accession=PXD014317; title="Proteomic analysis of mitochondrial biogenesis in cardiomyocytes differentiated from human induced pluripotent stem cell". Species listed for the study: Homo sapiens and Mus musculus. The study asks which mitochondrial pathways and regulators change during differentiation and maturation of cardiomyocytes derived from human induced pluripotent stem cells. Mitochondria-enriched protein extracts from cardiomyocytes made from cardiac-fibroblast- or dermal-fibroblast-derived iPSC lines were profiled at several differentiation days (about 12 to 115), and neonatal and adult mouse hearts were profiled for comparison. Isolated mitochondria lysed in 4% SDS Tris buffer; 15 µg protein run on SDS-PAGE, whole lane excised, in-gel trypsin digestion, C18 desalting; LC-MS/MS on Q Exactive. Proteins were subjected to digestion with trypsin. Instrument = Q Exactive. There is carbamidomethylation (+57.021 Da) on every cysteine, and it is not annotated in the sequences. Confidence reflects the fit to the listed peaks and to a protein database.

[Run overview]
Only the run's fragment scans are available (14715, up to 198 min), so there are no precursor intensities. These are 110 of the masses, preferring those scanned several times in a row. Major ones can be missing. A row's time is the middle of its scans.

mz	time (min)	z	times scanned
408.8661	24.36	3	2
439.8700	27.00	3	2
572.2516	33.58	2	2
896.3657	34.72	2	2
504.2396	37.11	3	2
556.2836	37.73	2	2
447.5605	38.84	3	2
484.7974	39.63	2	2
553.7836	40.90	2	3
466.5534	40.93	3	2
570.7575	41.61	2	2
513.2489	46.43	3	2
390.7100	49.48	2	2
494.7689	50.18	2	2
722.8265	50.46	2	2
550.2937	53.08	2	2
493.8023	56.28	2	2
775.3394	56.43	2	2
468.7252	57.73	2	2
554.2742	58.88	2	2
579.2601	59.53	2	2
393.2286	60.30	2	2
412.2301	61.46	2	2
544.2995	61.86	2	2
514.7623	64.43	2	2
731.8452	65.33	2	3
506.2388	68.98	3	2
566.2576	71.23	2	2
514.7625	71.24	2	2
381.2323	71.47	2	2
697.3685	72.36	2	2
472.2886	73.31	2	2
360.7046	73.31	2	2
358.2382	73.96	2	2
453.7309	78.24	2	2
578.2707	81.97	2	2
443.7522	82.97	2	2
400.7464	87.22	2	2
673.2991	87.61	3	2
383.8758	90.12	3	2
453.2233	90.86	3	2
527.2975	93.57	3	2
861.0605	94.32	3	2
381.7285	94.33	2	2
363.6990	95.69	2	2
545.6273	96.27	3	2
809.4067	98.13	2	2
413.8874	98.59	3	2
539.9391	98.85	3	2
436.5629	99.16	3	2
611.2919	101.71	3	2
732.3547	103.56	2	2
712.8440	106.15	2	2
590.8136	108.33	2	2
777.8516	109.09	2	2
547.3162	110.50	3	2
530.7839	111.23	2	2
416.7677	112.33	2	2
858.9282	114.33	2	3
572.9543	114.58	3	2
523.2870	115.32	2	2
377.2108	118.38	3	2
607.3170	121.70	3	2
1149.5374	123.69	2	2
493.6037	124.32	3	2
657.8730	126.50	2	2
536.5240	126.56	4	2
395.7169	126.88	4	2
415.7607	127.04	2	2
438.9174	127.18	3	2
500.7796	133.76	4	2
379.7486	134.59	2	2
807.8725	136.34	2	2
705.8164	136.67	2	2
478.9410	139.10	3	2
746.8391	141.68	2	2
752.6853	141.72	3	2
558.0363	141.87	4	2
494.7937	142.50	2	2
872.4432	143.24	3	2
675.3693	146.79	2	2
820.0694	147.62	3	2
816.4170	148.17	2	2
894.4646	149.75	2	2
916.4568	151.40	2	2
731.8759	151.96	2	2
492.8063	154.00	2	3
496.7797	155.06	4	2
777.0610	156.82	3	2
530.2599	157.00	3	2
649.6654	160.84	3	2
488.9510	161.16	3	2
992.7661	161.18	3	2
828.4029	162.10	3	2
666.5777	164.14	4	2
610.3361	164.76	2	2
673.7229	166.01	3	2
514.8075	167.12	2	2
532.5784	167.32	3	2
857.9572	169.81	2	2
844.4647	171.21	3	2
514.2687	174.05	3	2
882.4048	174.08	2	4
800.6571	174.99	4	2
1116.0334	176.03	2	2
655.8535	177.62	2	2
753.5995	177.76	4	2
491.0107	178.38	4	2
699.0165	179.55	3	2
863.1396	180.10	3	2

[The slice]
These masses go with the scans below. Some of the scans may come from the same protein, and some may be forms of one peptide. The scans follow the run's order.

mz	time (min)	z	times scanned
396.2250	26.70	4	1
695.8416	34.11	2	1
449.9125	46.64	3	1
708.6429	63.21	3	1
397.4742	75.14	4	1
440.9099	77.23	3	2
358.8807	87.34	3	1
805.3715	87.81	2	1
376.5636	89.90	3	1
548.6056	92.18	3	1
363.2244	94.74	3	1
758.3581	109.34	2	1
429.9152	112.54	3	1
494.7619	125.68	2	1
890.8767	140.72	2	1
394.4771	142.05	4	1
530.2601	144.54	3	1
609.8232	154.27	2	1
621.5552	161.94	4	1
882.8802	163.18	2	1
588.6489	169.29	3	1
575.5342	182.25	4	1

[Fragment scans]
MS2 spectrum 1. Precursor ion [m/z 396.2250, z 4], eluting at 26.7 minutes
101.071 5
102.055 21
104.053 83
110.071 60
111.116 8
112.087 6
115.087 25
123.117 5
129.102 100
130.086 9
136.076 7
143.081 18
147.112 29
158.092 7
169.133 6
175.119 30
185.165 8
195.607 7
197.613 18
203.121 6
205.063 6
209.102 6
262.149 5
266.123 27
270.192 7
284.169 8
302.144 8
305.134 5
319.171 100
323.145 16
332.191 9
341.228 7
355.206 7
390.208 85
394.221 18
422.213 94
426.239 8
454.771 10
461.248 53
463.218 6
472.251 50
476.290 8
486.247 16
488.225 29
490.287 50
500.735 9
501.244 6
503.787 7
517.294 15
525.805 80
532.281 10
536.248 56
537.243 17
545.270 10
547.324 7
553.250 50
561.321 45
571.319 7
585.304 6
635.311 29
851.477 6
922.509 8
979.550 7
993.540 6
First choice: KPVSRPATAAAAAAGSR
Confidence: confident, 99%
Source protein: ATP-dependent RNA helicase DHX29 (DHX29, Q7Z478)
Ions assigned: 112.087 [imm. R-NH3], 158.092 [y1-NH3], 175.119 [y1], 195.607 [y4^2+], 262.149 [y2], 302.144 [y3-NH3], 319.171 [y3], 390.208 [y4], 454.771 [b9^2+], 461.248 [y5], 490.287 [b10^2+], 517.294 [b11-NH3^2+], 525.805 [b11^2+], 532.281 [y6], 561.321 [b12^2+], 585.304 [y7-H2O], 979.550 [b10]

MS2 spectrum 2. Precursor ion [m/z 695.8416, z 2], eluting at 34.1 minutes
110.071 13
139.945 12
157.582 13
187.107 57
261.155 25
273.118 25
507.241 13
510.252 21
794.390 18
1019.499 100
First choice: VSGQPQSVTASSDK
Confidence: probable, 90%
Source protein: ADP-ribosylation factor GTPase-activating protein 1 (ARFGAP1, Q8N6T3)
Ions assigned: 187.107 [b2], 273.118 [int(SGQ)], 507.241 [y5], 510.252 [y10^2+], 794.390 [y8], 1019.499 [y10]

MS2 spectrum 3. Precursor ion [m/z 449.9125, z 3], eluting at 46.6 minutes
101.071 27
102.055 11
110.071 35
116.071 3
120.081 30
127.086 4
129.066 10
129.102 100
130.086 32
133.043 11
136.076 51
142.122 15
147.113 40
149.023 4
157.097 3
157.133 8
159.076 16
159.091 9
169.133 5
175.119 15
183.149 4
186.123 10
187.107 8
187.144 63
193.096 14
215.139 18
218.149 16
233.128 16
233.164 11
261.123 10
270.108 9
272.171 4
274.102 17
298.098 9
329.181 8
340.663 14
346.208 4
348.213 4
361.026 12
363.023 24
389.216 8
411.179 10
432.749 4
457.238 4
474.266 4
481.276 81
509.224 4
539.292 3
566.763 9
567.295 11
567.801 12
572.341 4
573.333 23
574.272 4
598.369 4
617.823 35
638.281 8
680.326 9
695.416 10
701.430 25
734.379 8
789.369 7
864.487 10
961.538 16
First choice: ITGDPYKVQQAK
Confidence: confident, 99%
Source protein: Far upstream element-binding protein 1 (FUBP1, Q96AE4)
Ions assigned: 101.071 [imm. Q], 129.102 [y1-H2O], 130.086 [y1-NH3], 136.076 [imm. Y], 147.113 [y1], 159.076 [int(TG)], 187.144 [a2], 215.139 [b2], 218.149 [y2], 233.128 [int(PY-CO)], 261.123 [int(PY)], 270.108 [int(GDP)], 274.102 [int(TGD)], 329.181 [y3-NH3], 346.208 [y3], 389.216 [int(PYK)], 432.749 [y7^2+], 457.238 [y4-NH3], 474.266 [y4], 481.276 [y8^2+], 567.295 [y10^2+], 567.801 [y10^2+ isotope], 573.333 [y5], 617.823 [y11^2+], 701.430 [y6], 864.487 [y7], 961.538 [y8]

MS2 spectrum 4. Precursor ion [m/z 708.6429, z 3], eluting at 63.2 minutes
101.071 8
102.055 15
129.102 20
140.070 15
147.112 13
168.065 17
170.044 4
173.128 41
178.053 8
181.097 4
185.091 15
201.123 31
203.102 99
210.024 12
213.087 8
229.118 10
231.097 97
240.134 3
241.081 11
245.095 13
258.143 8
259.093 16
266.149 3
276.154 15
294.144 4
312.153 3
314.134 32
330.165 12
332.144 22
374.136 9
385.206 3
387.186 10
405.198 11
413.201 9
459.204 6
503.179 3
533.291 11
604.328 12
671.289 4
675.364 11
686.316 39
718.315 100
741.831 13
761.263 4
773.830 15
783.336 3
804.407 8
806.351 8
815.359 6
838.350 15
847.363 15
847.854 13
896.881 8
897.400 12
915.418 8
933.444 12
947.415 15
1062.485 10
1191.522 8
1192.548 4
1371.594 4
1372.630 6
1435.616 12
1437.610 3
First choice: TETVEEPM(+15.99)EEEEAAKEEK
Confidence: confident, 99%
Source protein: Endoplasmin (HSP90B1, P14625)
Ions assigned: 102.055 [imm. E], 129.102 [y1-H2O], 147.112 [y1], 173.128 [int(TV-CO)], 201.123 [int(TV)], 203.102 [y3^2+], 213.087 [b2-H2O], 229.118 [int(VE)], 231.097 [b2], 241.081 [int(EE-H2O)], 245.095 [int(PM(+15.99))], 258.143 [y2-H2O], 259.093 [int(EE)], 276.154 [y2], 312.153 [int(ETV-H2O)], 314.134 [b3-H2O], 330.165 [int(ETV)], 332.144 [b3], 374.136 [int(EPM(+15.99))], 387.186 [y3-H2O], 405.198 [y3], 413.201 [b4-H2O], 459.204 [int(ETVE)], 503.179 [int(EEPM(+15.99))], 533.291 [y4], 604.328 [y5], 671.289 [b6-H2O], 675.364 [y6], 686.316 [y12-CH4SO^2+], 718.315 [y12^2+], 761.263 [int(PM(+15.99)EEEE)], 773.830 [y13-H2O^2+], 804.407 [y7], 815.359 [y14-CH4SO^2+], 838.350 [y14-H2O^2+], 847.363 [y14^2+], 896.881 [y15^2+], 915.418 [y16-CH4SO^2+], 933.444 [y8], 947.415 [y16^2+], 1062.485 [y9], 1191.522 [y10], 1435.616 [y12]

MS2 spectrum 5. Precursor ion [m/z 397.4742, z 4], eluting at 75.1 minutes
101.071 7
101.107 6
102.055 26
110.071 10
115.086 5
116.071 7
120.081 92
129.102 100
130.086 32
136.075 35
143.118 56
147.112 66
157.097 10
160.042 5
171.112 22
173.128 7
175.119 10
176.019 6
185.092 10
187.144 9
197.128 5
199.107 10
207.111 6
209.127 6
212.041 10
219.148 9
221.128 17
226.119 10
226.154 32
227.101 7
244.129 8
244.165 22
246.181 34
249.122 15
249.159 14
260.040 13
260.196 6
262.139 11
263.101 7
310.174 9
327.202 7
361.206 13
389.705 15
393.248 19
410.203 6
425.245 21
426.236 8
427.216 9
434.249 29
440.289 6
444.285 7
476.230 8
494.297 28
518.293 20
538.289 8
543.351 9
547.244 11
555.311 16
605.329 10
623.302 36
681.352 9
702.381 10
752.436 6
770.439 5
First choice: KPTLDKPSPETFVK
Confidence: confident, 99%
Source protein: Very-long-chain 3-oxoacyl-CoA reductase (HSD17B12, Q53GQ0)
Ions assigned: 101.107 [a1], 102.055 [imm. E], 120.081 [imm. F], 129.102 [y1-H2O], 130.086 [y1-NH3], 147.112 [y1], 197.128 [y3^2+], 209.127 [b2-NH3], 226.154 [b2], 246.181 [y2], 310.174 [b3-NH3], 327.202 [b3], 393.248 [y3], 425.245 [b8-H2O^2+], 427.216 [int(PTLD)], 434.249 [b8^2+], 440.289 [b4], 494.297 [y4], 538.289 [b5-NH3], 555.311 [b5], 605.329 [y5-H2O], 702.381 [y6-H2O]

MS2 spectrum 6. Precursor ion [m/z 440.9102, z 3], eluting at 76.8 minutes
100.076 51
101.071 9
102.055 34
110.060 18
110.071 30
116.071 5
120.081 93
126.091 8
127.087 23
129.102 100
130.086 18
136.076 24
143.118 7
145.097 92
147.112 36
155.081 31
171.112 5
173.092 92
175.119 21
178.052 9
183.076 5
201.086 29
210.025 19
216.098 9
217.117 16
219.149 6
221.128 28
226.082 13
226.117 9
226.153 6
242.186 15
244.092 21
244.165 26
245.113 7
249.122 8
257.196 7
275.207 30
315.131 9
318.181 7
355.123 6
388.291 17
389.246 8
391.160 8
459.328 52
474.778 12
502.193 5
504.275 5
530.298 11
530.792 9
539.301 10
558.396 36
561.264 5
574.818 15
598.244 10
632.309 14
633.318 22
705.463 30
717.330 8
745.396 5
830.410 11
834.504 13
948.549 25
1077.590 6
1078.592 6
First choice: TAAENEFVALKK
Confidence: possible, 45%
Other contenders: ATAENEFVALKK, possible, 40%
Another sequence also explains some of the peaks.
Source protein: Keratin, type II cytoskeletal 75 (KRT75, O95678) (or a close relative), a common contaminant, if the peptide is right
Ions assigned, assuming the first: 102.055 [imm. E], 120.081 [imm. F], 129.102 [y1-H2O], 130.086 [y1-NH3], 143.118 [int(VA-CO)], 145.097 [a2], 147.112 [y1], 155.081 [b2-H2O], 171.112 [int(VA)], 173.092 [b2], 183.076 [int(AE-H2O)], 201.086 [int(AE)], 216.098 [int(EN-CO)], 226.082 [int(EN-H2O)], 226.117 [b3-H2O], 242.186 [int(LK)], 244.092 [int(EN)], 257.196 [y2-H2O], 275.207 [y2], 315.131 [int(AEN)], 318.181 [int(FVA)], 388.291 [y3], 391.160 [int(NEF)], 459.328 [y4], 474.778 [y8^2+], 530.298 [y9-H2O^2+], 530.792 [y9-NH3^2+], 539.301 [y9^2+], 558.396 [y5], 574.818 [y10^2+], 598.244 [b6-H2O], 705.463 [y6], 834.504 [y7], 948.549 [y8], 1077.590 [y9], 1078.592 [y9 isotope]

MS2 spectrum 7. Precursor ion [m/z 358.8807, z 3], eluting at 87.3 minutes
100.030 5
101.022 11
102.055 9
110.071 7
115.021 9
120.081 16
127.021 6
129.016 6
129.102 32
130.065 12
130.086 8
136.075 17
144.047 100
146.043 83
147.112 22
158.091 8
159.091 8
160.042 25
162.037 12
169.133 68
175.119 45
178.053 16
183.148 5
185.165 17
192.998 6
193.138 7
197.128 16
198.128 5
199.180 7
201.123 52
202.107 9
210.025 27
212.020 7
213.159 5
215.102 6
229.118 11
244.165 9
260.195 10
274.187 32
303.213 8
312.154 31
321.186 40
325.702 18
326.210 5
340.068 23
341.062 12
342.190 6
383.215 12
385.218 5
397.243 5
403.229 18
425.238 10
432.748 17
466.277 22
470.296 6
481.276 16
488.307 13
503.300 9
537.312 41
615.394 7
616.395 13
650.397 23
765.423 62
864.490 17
First choice: LPVDIAYKR
Confidence: confident, 99%
Source protein: Desmoplakin (DSP, P15924)
Ions assigned: 136.075 [imm. Y], 158.091 [y1-NH3], 175.119 [y1], 183.148 [a2], 303.213 [y2], 312.154 [int(PVD)], 321.186 [y8^3+], 325.702 [y5^2+], 383.215 [y6^2+], 397.243 [a4], 425.238 [b4], 432.748 [y7^2+], 466.277 [y3], 481.276 [y8^2+], 537.312 [y4], 650.397 [y5], 765.423 [y6], 864.490 [y7]

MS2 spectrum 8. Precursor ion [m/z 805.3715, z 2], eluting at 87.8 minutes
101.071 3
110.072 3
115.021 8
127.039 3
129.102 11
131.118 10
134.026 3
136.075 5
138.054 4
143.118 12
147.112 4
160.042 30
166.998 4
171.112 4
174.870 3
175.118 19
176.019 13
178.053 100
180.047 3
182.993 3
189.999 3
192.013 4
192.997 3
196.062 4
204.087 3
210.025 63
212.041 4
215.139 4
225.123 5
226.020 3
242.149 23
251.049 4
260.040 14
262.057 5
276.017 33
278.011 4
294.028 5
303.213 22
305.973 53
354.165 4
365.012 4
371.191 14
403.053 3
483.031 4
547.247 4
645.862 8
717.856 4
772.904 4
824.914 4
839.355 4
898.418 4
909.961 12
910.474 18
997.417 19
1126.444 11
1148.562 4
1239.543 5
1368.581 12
First choice: LQELEGTYEENER
Confidence: confident, 99%
Source protein: Laminin subunit beta-2 (LAMB2, P55268)
Ions assigned: 101.071 [imm. Q], 136.075 [imm. Y], 175.118 [y1], 225.123 [b2-NH3], 242.149 [b2], 354.165 [b3-NH3], 371.191 [b3], 547.247 [y4], 839.355 [y6], 997.417 [y8], 1239.543 [y10], 1368.581 [y11]

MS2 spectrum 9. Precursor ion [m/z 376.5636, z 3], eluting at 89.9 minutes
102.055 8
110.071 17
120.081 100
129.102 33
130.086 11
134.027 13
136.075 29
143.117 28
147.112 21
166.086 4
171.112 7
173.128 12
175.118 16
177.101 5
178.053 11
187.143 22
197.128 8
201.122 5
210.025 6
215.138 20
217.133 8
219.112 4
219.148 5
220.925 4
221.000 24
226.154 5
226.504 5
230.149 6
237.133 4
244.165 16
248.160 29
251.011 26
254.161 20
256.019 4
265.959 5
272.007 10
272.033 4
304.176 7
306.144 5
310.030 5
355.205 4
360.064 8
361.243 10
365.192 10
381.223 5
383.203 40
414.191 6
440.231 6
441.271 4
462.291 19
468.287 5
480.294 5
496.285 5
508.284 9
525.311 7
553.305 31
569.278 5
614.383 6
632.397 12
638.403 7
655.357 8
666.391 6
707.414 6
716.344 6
First choice: RPELGITLTK
Confidence: probable, 90%
Other contenders: RPELGLTLTK, unlikely, 10%
I/L variants: identical fragment masses.
Source protein: Glycogenin-1 (Gyg1, Q9R062, Mus musculus) (or a close relative)
Ions assigned, assuming the first: 102.055 [imm. E], 129.102 [y1-H2O], 130.086 [y1-NH3], 147.112 [y1], 230.149 [y2-H2O], 237.133 [b2-NH3], 248.160 [y2], 254.161 [b2], 355.205 [a3], 361.243 [y3], 365.192 [b3-H2O], 383.203 [b3], 462.291 [y4], 496.285 [b4], 525.311 [a5], 553.305 [b5], 614.383 [y6-H2O], 632.397 [y6], 666.391 [b6]
Probably mixed in: FGTINIVHPK (3+), giving 244.165 [y2], 306.144 [b3], 381.223 [y3], 480.294 [y4], 707.414 [y6]

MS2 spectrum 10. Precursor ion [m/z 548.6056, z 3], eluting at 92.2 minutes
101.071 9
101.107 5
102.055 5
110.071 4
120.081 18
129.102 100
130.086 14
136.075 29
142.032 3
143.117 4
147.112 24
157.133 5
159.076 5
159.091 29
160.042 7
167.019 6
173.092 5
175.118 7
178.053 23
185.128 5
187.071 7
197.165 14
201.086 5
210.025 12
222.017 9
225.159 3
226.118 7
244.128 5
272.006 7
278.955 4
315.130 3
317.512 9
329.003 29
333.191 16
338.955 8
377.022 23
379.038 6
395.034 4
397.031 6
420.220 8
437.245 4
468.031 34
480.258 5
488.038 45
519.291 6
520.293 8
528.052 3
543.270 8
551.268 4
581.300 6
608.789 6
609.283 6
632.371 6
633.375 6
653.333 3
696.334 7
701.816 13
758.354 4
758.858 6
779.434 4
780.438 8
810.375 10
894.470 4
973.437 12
First choice: KIADDKYNDTFWK
Confidence: confident, 99%
Source protein: Endoplasmin (HSP90B1, P14625)
Ions assigned: 101.107 [a1], 120.081 [imm. F], 129.102 [y1-H2O], 130.086 [y1-NH3], 136.075 [imm. Y], 147.112 [y1], 159.091 [imm. W], 225.159 [b2-NH3], 333.191 [y2], 480.258 [y3], 543.270 [b5], 551.268 [y8^2+], 581.300 [y4], 608.789 [y9^2+], 696.334 [y5], 701.816 [y11^2+], 758.354 [y12^2+], 758.858 [y12^2+ isotope], 810.375 [y6], 973.437 [y7]

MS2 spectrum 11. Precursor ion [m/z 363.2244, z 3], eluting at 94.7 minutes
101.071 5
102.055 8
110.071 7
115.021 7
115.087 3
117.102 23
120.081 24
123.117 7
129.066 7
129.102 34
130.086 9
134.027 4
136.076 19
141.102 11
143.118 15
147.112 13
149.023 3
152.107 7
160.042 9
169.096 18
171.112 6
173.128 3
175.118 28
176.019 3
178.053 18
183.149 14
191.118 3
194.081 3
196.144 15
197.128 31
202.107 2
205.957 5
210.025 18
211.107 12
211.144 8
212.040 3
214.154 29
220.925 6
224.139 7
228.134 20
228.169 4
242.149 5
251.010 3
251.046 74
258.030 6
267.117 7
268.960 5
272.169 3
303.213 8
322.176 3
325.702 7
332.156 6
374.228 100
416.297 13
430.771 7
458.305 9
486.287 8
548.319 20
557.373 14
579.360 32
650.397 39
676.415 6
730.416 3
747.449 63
First choice: VQLPAYLKR
Confidence: confident, 99%
Source protein: CDGSH iron-sulfur domain-containing protein 2 (CISD2, Q8N5K1)
Ions assigned: 101.071 [imm. Q], 136.076 [imm. Y], 175.118 [y1], 211.107 [b2-NH3], 228.134 [b2], 303.213 [y2], 325.702 [y5^2+], 374.228 [y6^2+], 416.297 [y3], 430.771 [y7^2+], 486.287 [y8-NH3^2+], 579.360 [y4], 650.397 [y5], 730.416 [y6-NH3], 747.449 [y6]

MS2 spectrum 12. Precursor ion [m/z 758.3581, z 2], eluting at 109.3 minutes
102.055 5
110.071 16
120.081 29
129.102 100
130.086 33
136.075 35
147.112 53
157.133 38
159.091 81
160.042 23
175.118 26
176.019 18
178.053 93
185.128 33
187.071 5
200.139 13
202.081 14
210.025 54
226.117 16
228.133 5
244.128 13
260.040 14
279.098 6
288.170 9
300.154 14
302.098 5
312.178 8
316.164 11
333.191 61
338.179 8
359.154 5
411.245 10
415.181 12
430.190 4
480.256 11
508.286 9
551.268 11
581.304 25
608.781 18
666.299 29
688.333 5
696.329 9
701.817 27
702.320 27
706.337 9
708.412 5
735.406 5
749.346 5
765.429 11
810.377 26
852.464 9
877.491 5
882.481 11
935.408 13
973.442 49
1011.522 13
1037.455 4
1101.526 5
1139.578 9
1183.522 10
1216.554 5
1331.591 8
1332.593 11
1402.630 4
Relative to scan 10, this peptide measures about 128.09 Da lighter. The peaks in common include scan 10's y3, y4, y5, y6, y7, y8^2+, y9^2+ and y11^2+. Moved by the same mass: that scan's b5 to 415.181 (b4 here).
First choice: IADDKYNDTFWK
Confidence: confident, 99%
Source protein: Endoplasmin (HSP90B1, P14625)
Ions assigned: 120.081 [imm. F], 129.102 [y1-H2O], 130.086 [y1-NH3], 136.075 [imm. Y], 147.112 [y1], 157.133 [a2], 159.091 [imm. W], 185.128 [b2], 187.071 [int(AD)], 244.128 [int(DK)], 300.154 [b3], 302.098 [int(ADD)], 316.164 [y2-NH3], 333.191 [y2], 359.154 [int(DDK)], 415.181 [b4], 430.190 [int(ADDK)], 480.256 [y3], 551.268 [y8^2+], 581.304 [y4], 608.781 [y9^2+], 666.299 [y10^2+], 688.333 [b6-H2O], 696.329 [y5], 701.817 [y11^2+], 702.320 [y11^2+ isotope], 706.337 [b6], 749.346 [prec-H2O^2+], 810.377 [y6], 935.408 [b8], 973.442 [y7], 1101.526 [y8], 1183.522 [b10], 1216.554 [y9], 1331.591 [y10], 1332.593 [y10 isotope], 1402.630 [y11]

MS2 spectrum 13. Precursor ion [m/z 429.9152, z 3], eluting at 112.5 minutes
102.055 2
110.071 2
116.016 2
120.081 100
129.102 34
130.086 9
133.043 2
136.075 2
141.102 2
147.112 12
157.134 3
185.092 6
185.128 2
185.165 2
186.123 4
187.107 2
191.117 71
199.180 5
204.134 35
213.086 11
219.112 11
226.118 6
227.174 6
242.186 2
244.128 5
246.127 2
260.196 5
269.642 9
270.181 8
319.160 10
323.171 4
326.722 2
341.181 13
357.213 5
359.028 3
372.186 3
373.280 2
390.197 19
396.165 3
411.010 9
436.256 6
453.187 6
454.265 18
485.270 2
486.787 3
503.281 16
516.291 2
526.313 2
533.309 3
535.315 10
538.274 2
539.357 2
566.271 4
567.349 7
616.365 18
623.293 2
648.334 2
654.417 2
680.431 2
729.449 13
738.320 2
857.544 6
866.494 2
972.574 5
First choice: KLLDPEPSFLK with an M+1 precursor
Confidence: probable, 90%
Source protein: Gasdermin-C (GSDMC, Q9BYG8)
Ions assigned: 102.055 [imm. E], 120.081 [imm. F], 129.102 [y1-H2O], 130.086 [y1-NH3], 147.112 [y1], 204.134 [y3^2+], 242.186 [b2], 260.196 [y2], 539.357 [a5], 567.349 [b5]

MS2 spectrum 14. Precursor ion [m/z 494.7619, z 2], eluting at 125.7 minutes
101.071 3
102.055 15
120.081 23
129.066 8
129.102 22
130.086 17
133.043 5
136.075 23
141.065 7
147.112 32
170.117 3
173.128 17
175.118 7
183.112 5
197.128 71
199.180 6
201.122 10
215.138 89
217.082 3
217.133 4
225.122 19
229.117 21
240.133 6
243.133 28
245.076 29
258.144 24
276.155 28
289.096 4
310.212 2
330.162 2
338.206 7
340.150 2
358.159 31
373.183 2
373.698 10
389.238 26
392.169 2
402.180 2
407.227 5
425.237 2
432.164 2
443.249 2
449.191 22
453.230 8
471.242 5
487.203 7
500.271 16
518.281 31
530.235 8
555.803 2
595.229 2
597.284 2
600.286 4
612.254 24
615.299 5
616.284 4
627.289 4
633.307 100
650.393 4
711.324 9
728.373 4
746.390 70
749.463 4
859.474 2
First choice: ELDLEIEK
Confidence: confident, 99%
Source protein: Ras association domain-containing protein 9 (RASSF9, O75901)
Ions assigned: 102.055 [a1], 129.102 [y1-H2O], 130.086 [y1-NH3], 147.112 [y1], 201.122 [int(LD-CO)], 215.138 [a2], 225.122 [b2-H2O], 229.117 [int(LD)], 243.133 [b2], 258.144 [y2-H2O], 276.155 [y2], 330.162 [a3], 340.150 [b3-H2O], 358.159 [b3], 373.698 [y6^2+], 389.238 [y3], 443.249 [a4], 453.230 [b4-H2O], 471.242 [b4], 500.271 [y4-H2O], 518.281 [y4], 600.286 [b5], 728.373 [y6-H2O], 746.390 [y6], 859.474 [y7]

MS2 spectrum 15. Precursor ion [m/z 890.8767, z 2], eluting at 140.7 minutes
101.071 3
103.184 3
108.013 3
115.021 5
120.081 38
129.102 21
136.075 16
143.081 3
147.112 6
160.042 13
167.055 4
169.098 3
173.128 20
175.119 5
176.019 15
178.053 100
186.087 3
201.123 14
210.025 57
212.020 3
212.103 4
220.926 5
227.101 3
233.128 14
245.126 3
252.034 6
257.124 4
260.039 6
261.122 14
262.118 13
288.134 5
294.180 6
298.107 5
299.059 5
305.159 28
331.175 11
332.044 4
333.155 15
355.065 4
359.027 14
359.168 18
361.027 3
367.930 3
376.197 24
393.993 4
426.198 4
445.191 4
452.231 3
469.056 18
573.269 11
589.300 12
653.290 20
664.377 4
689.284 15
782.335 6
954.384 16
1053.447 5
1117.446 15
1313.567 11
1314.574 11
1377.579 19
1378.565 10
First choice: AGGFAPYYGDEPM(+15.99)DFK
Confidence: confident, 99%
Source protein: Collagen alpha-1(III) chain (COL3A1, P02461)
Ions assigned: 101.071 [a2], 120.081 [imm. F], 129.102 [y1-H2O], 136.075 [imm. Y], 147.112 [y1], 186.087 [b3], 262.118 [int(GGF)], 294.180 [y2], 305.159 [a4], 333.155 [b4], 653.290 [y5], 689.284 [y11^2+], 782.335 [y6], 954.384 [y8], 1053.447 [y9-CH4SO], 1117.446 [y9], 1313.567 [y11-CH4SO], 1314.574 [y11-CH4SO isotope]

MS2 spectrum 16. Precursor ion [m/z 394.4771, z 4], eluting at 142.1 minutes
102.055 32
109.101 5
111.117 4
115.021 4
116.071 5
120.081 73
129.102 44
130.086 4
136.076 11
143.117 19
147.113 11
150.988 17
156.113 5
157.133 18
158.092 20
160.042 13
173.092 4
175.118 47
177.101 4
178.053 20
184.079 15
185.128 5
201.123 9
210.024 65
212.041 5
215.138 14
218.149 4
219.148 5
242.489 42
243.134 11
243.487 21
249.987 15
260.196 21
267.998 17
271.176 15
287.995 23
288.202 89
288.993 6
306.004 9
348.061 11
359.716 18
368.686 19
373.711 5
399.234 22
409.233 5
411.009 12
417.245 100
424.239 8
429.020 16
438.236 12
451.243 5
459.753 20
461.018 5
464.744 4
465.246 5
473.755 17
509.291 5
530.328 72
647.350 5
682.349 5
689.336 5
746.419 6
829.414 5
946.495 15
First choice: KGGKEFVEAVLELR
Confidence: confident, 99%
Source protein: Core histone macro-H2A.1 (MACROH2A1, O75367)
Ions assigned: 102.055 [imm. E], 120.081 [imm. F], 158.092 [y1-NH3], 175.118 [y1], 215.138 [int(LE-CO)], 243.134 [int(LE)], 271.176 [y2-NH3], 288.202 [y2], 373.711 [b7^2+], 399.234 [y3-H2O], 417.245 [y3], 438.236 [b8^2+], 464.744 [b9-H2O^2+], 465.246 [b9-H2O^2+ isotope], 473.755 [b9^2+], 530.328 [y4], 647.350 [b6], 746.419 [b7], 946.495 [b9]

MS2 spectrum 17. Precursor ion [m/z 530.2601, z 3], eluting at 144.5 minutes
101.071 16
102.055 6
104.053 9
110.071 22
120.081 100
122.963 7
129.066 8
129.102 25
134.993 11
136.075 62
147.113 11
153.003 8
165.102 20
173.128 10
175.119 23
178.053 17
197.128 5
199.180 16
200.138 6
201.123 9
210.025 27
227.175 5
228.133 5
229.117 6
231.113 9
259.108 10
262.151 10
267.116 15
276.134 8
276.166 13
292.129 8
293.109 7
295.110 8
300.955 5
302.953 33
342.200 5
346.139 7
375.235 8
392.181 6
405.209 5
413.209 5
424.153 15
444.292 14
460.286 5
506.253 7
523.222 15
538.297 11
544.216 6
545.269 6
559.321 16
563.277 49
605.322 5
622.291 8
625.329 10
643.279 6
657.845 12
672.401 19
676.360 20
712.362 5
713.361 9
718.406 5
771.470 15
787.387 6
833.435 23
First choice: MYEVVYQIGTETR
Confidence: confident, 99%
Source protein: Prenylcysteine oxidase 1 (PCYOX1, Q9UHG3)
Ions assigned: 101.071 [imm. Q], 102.055 [imm. E], 104.053 [imm. M], 136.075 [imm. Y], 175.119 [y1], 267.116 [a2], 276.166 [y2], 295.110 [b2], 392.181 [int(YEV)], 405.209 [y3], 424.153 [b3], 506.253 [y4], 523.222 [b4], 545.269 [y5-H2O], 563.277 [y5], 622.291 [b5], 676.360 [y6], 787.387 [y7-NH3]

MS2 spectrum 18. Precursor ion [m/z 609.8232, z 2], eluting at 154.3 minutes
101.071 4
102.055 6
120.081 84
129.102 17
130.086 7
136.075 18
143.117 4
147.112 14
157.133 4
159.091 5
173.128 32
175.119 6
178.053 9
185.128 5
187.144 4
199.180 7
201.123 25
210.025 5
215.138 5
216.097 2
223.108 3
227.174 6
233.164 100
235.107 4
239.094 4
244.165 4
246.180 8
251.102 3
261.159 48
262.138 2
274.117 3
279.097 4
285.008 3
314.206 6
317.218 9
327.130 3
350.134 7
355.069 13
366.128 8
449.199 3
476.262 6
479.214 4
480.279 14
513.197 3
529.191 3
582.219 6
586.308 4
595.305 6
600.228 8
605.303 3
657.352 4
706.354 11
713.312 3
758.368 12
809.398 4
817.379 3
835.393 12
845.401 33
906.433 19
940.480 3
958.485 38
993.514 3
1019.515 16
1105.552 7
First choice: LFLSYDYAVK
Confidence: confident, 99%
Source protein: Prenylcysteine oxidase 1 (PCYOX1, Q9UHG3)
Ions assigned: 120.081 [imm. F], 129.102 [y1-H2O], 130.086 [y1-NH3], 136.075 [imm. Y], 147.112 [y1], 173.128 [int(LS-CO)], 201.123 [int(LS)], 223.108 [int(SY-CO)], 233.164 [a2], 235.107 [int(YA)], 246.180 [y2], 251.102 [int(SY)], 261.159 [b2], 279.097 [int(YD)], 317.218 [y3], 350.134 [int(DYA)], 366.128 [int(SYD)], 449.199 [int(DYAV)], 479.214 [int(LSYD)], 480.279 [y4], 513.197 [int(YDYA)], 529.191 [int(SYDY)], 595.305 [y5], 758.368 [y6], 845.401 [y7], 940.480 [y8-H2O], 958.485 [y8], 1105.552 [y9]

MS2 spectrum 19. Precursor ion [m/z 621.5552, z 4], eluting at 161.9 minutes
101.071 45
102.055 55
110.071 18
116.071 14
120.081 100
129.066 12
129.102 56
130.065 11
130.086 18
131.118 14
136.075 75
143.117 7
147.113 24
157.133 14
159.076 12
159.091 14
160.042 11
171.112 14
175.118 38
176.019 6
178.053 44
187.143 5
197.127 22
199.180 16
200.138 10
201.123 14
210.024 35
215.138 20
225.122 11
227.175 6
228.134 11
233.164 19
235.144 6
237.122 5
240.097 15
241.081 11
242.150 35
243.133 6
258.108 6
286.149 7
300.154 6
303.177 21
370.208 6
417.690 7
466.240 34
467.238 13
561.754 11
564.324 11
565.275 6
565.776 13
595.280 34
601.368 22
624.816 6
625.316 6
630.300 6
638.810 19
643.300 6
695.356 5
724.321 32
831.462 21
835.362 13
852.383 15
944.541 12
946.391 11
First choice: LQQLFNHTM(+15.99)FILEQEEYQR
Confidence: confident, 99%
Source protein: Myosin-9 (MYH9, P35579) (or a close relative)
Ions assigned: 101.071 [imm. Q], 102.055 [imm. E], 110.071 [imm. H], 120.081 [imm. F], 136.075 [imm. Y], 175.118 [y1], 199.180 [int(IL-CO)], 215.138 [int(LE-CO)], 225.122 [b2-NH3], 227.175 [int(IL)], 240.097 [int(EQ-H2O)], 242.150 [b2], 243.133 [int(LE)], 258.108 [int(EQ)], 286.149 [y2-NH3], 303.177 [y2], 370.208 [b3], 417.690 [y6-H2O^2+], 466.240 [y3], 565.275 [b9^2+], 595.280 [y4], 630.300 [b10-NH3^2+], 638.810 [b10^2+], 695.356 [b11^2+], 724.321 [y5], 835.362 [y6-NH3], 852.383 [y6]

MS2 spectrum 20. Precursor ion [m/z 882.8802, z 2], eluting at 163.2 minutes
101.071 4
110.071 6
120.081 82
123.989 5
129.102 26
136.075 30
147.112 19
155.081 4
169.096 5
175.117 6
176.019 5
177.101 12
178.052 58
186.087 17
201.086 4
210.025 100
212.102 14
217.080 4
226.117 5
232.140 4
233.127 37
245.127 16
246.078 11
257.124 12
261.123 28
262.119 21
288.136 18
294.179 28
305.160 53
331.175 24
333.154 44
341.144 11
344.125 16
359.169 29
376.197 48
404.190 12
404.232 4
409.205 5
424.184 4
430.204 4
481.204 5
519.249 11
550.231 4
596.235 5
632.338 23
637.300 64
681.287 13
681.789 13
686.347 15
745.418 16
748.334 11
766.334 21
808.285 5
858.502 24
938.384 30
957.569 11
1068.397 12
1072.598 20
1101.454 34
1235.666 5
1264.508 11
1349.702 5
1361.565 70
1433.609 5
Against scan 15, this peptide measures about 15.99 Da lighter. Recurring here: scan 15's b3, b4, y1 and y2. Shifted by that mass, divided by the ion's charge: that scan's y5 to 637.300, y6 to 766.334, y8 to 938.384, y9 to 1101.454, y11^2+ to 681.287.
First choice: AGGFAPYYGDEPMDFK
Confidence: confident, 99%
Source protein: Collagen alpha-1(III) chain (COL3A1, P02461)
Ions assigned: 101.071 [a2], 120.081 [imm. F], 129.102 [y1-H2O], 136.075 [imm. Y], 147.112 [y1], 186.087 [b3], 262.119 [int(GGF)], 294.179 [y2], 305.160 [a4], 333.154 [b4], 344.125 [int(PMD)], 376.197 [a5], 404.190 [b5], 409.205 [y3], 424.184 [int(PYY)], 481.204 [int(PYYG)], 596.235 [int(PYYGD)], 637.300 [y5], 681.287 [y11^2+], 681.789 [y11^2+ isotope], 748.334 [y6-H2O], 766.334 [y6], 938.384 [y8], 1101.454 [y9], 1264.508 [y10], 1361.565 [y11]

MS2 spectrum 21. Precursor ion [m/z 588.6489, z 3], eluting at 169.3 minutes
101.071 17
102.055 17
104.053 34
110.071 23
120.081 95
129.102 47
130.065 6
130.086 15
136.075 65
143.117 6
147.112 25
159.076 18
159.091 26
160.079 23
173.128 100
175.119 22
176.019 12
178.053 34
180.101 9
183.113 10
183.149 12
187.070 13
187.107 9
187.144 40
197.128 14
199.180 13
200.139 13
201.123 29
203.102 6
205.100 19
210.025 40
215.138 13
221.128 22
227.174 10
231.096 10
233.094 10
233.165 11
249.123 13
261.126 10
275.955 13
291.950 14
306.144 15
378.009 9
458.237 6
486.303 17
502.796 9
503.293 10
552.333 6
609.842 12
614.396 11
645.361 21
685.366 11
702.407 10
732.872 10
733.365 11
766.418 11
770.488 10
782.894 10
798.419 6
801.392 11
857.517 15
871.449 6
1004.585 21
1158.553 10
First choice: MTELADVFSGVKPLTR
Confidence: confident, 99%
Source protein: WASH complex subunit 5 (WASHC5, Q12768)
Ions assigned: 102.055 [imm. E], 104.053 [imm. M], 120.081 [imm. F], 175.119 [y1], 205.100 [a2], 233.094 [b2], 486.303 [y4], 502.796 [y9^2+], 503.293 [y9^2+ isotope], 552.333 [y10^2+], 609.842 [y11^2+], 614.396 [y5], 645.361 [y12^2+], 766.418 [y14^2+], 770.488 [y7], 857.517 [y8], 1004.585 [y9]

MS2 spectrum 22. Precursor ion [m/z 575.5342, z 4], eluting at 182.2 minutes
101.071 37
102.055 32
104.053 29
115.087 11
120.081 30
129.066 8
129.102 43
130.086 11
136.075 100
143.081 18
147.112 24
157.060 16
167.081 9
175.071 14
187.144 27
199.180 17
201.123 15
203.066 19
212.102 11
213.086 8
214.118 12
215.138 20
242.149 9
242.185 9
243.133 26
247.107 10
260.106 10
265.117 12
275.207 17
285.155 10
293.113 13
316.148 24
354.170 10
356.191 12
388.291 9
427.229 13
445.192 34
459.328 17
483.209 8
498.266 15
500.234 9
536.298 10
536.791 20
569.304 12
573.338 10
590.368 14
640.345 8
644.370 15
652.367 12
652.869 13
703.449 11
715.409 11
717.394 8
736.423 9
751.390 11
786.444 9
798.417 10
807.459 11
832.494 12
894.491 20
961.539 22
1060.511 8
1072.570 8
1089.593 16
First choice: SDLEMQYETLQEELMALKK
Confidence: confident, 99%
Source protein: Keratin, type I cytoskeletal 9 (KRT9, P35527) (or a close relative), a common contaminant
Ions assigned: 101.071 [imm. Q], 102.055 [imm. E], 104.053 [imm. M], 129.102 [y1-H2O], 130.086 [y1-NH3], 136.075 [imm. Y], 147.112 [y1], 175.071 [a2], 187.144 [int(TL-CO)], 203.066 [b2], 215.138 [int(TL)], 242.149 [int(LQ)], 242.185 [int(LK)], 243.133 [int(LE)], 260.106 [int(MQ)], 265.117 [int(YE-CO)], 275.207 [y2], 293.113 [int(YE)], 316.148 [b3], 388.291 [y3], 445.192 [b4], 459.328 [y4], 500.234 [int(LQEE)], 536.298 [y9-H2O^2+], 536.791 [y9-NH3^2+], 573.338 [y5-NH3], 590.368 [y5], 652.367 [y11^2+], 652.869 [y11^2+ isotope], 703.449 [y6], 798.417 [y13^2+], 832.494 [y7], 961.539 [y8], 1072.570 [y9-NH3], 1089.593 [y9]

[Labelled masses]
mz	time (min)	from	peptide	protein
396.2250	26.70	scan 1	KPVSRPATAAAAAAGSR	DHX29
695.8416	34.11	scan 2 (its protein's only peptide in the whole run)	VSGQPQSVTASSDK	ARFGAP1 (rests on one peptide)
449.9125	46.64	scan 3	ITGDPYKVQQAK	FUBP1
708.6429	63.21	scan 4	TETVEEPM(+15.99)EEEEAAKEEK	HSP90B1
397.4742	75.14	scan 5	KPTLDKPSPETFVK	HSD17B12
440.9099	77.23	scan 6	TAAENEFVALKK (only a guess)	KRT75 (or a close relative), a contaminant, if the peptide is right
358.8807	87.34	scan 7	LPVDIAYKR	DSP
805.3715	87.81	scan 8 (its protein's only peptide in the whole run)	LQELEGTYEENER	LAMB2 (rests on one peptide)
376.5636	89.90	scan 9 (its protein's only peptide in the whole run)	RPELGITLTK	Gyg1 (or a close relative) (rests on one peptide)
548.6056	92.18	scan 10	KIADDKYNDTFWK	HSP90B1
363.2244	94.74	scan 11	VQLPAYLKR	CISD2
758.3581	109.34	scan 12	IADDKYNDTFWK	HSP90B1
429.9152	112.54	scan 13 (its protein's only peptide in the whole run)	KLLDPEPSFLK with an M+1 precursor	GSDMC (rests on one peptide)
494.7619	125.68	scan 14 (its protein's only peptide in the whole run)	ELDLEIEK	RASSF9 (rests on one peptide)
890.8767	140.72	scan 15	AGGFAPYYGDEPM(+15.99)DFK	COL3A1
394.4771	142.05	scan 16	KGGKEFVEAVLELR	MACROH2A1
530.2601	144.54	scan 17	MYEVVYQIGTETR	PCYOX1
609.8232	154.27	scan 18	LFLSYDYAVK	PCYOX1
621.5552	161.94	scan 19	LQQLFNHTM(+15.99)FILEQEEYQR	MYH9 (or a close relative)
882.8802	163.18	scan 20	AGGFAPYYGDEPMDFK	COL3A1
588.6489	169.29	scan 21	MTELADVFSGVKPLTR	WASHC5
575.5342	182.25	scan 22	SDLEMQYETLQEELMALKK	KRT9 (or a close relative), a contaminant

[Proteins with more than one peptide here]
- Scans 4, 10 and 12: 3 peptides of Endoplasmin (HSP90B1, P14625). These scans cover residues 286-303 and 474-486 of its 803 residues.
- Scans 17 and 18: 2 peptides of Prenylcysteine oxidase 1 (PCYOX1, Q9UHG3). These scans cover residues 292-304 and 421-430 of its 505 residues.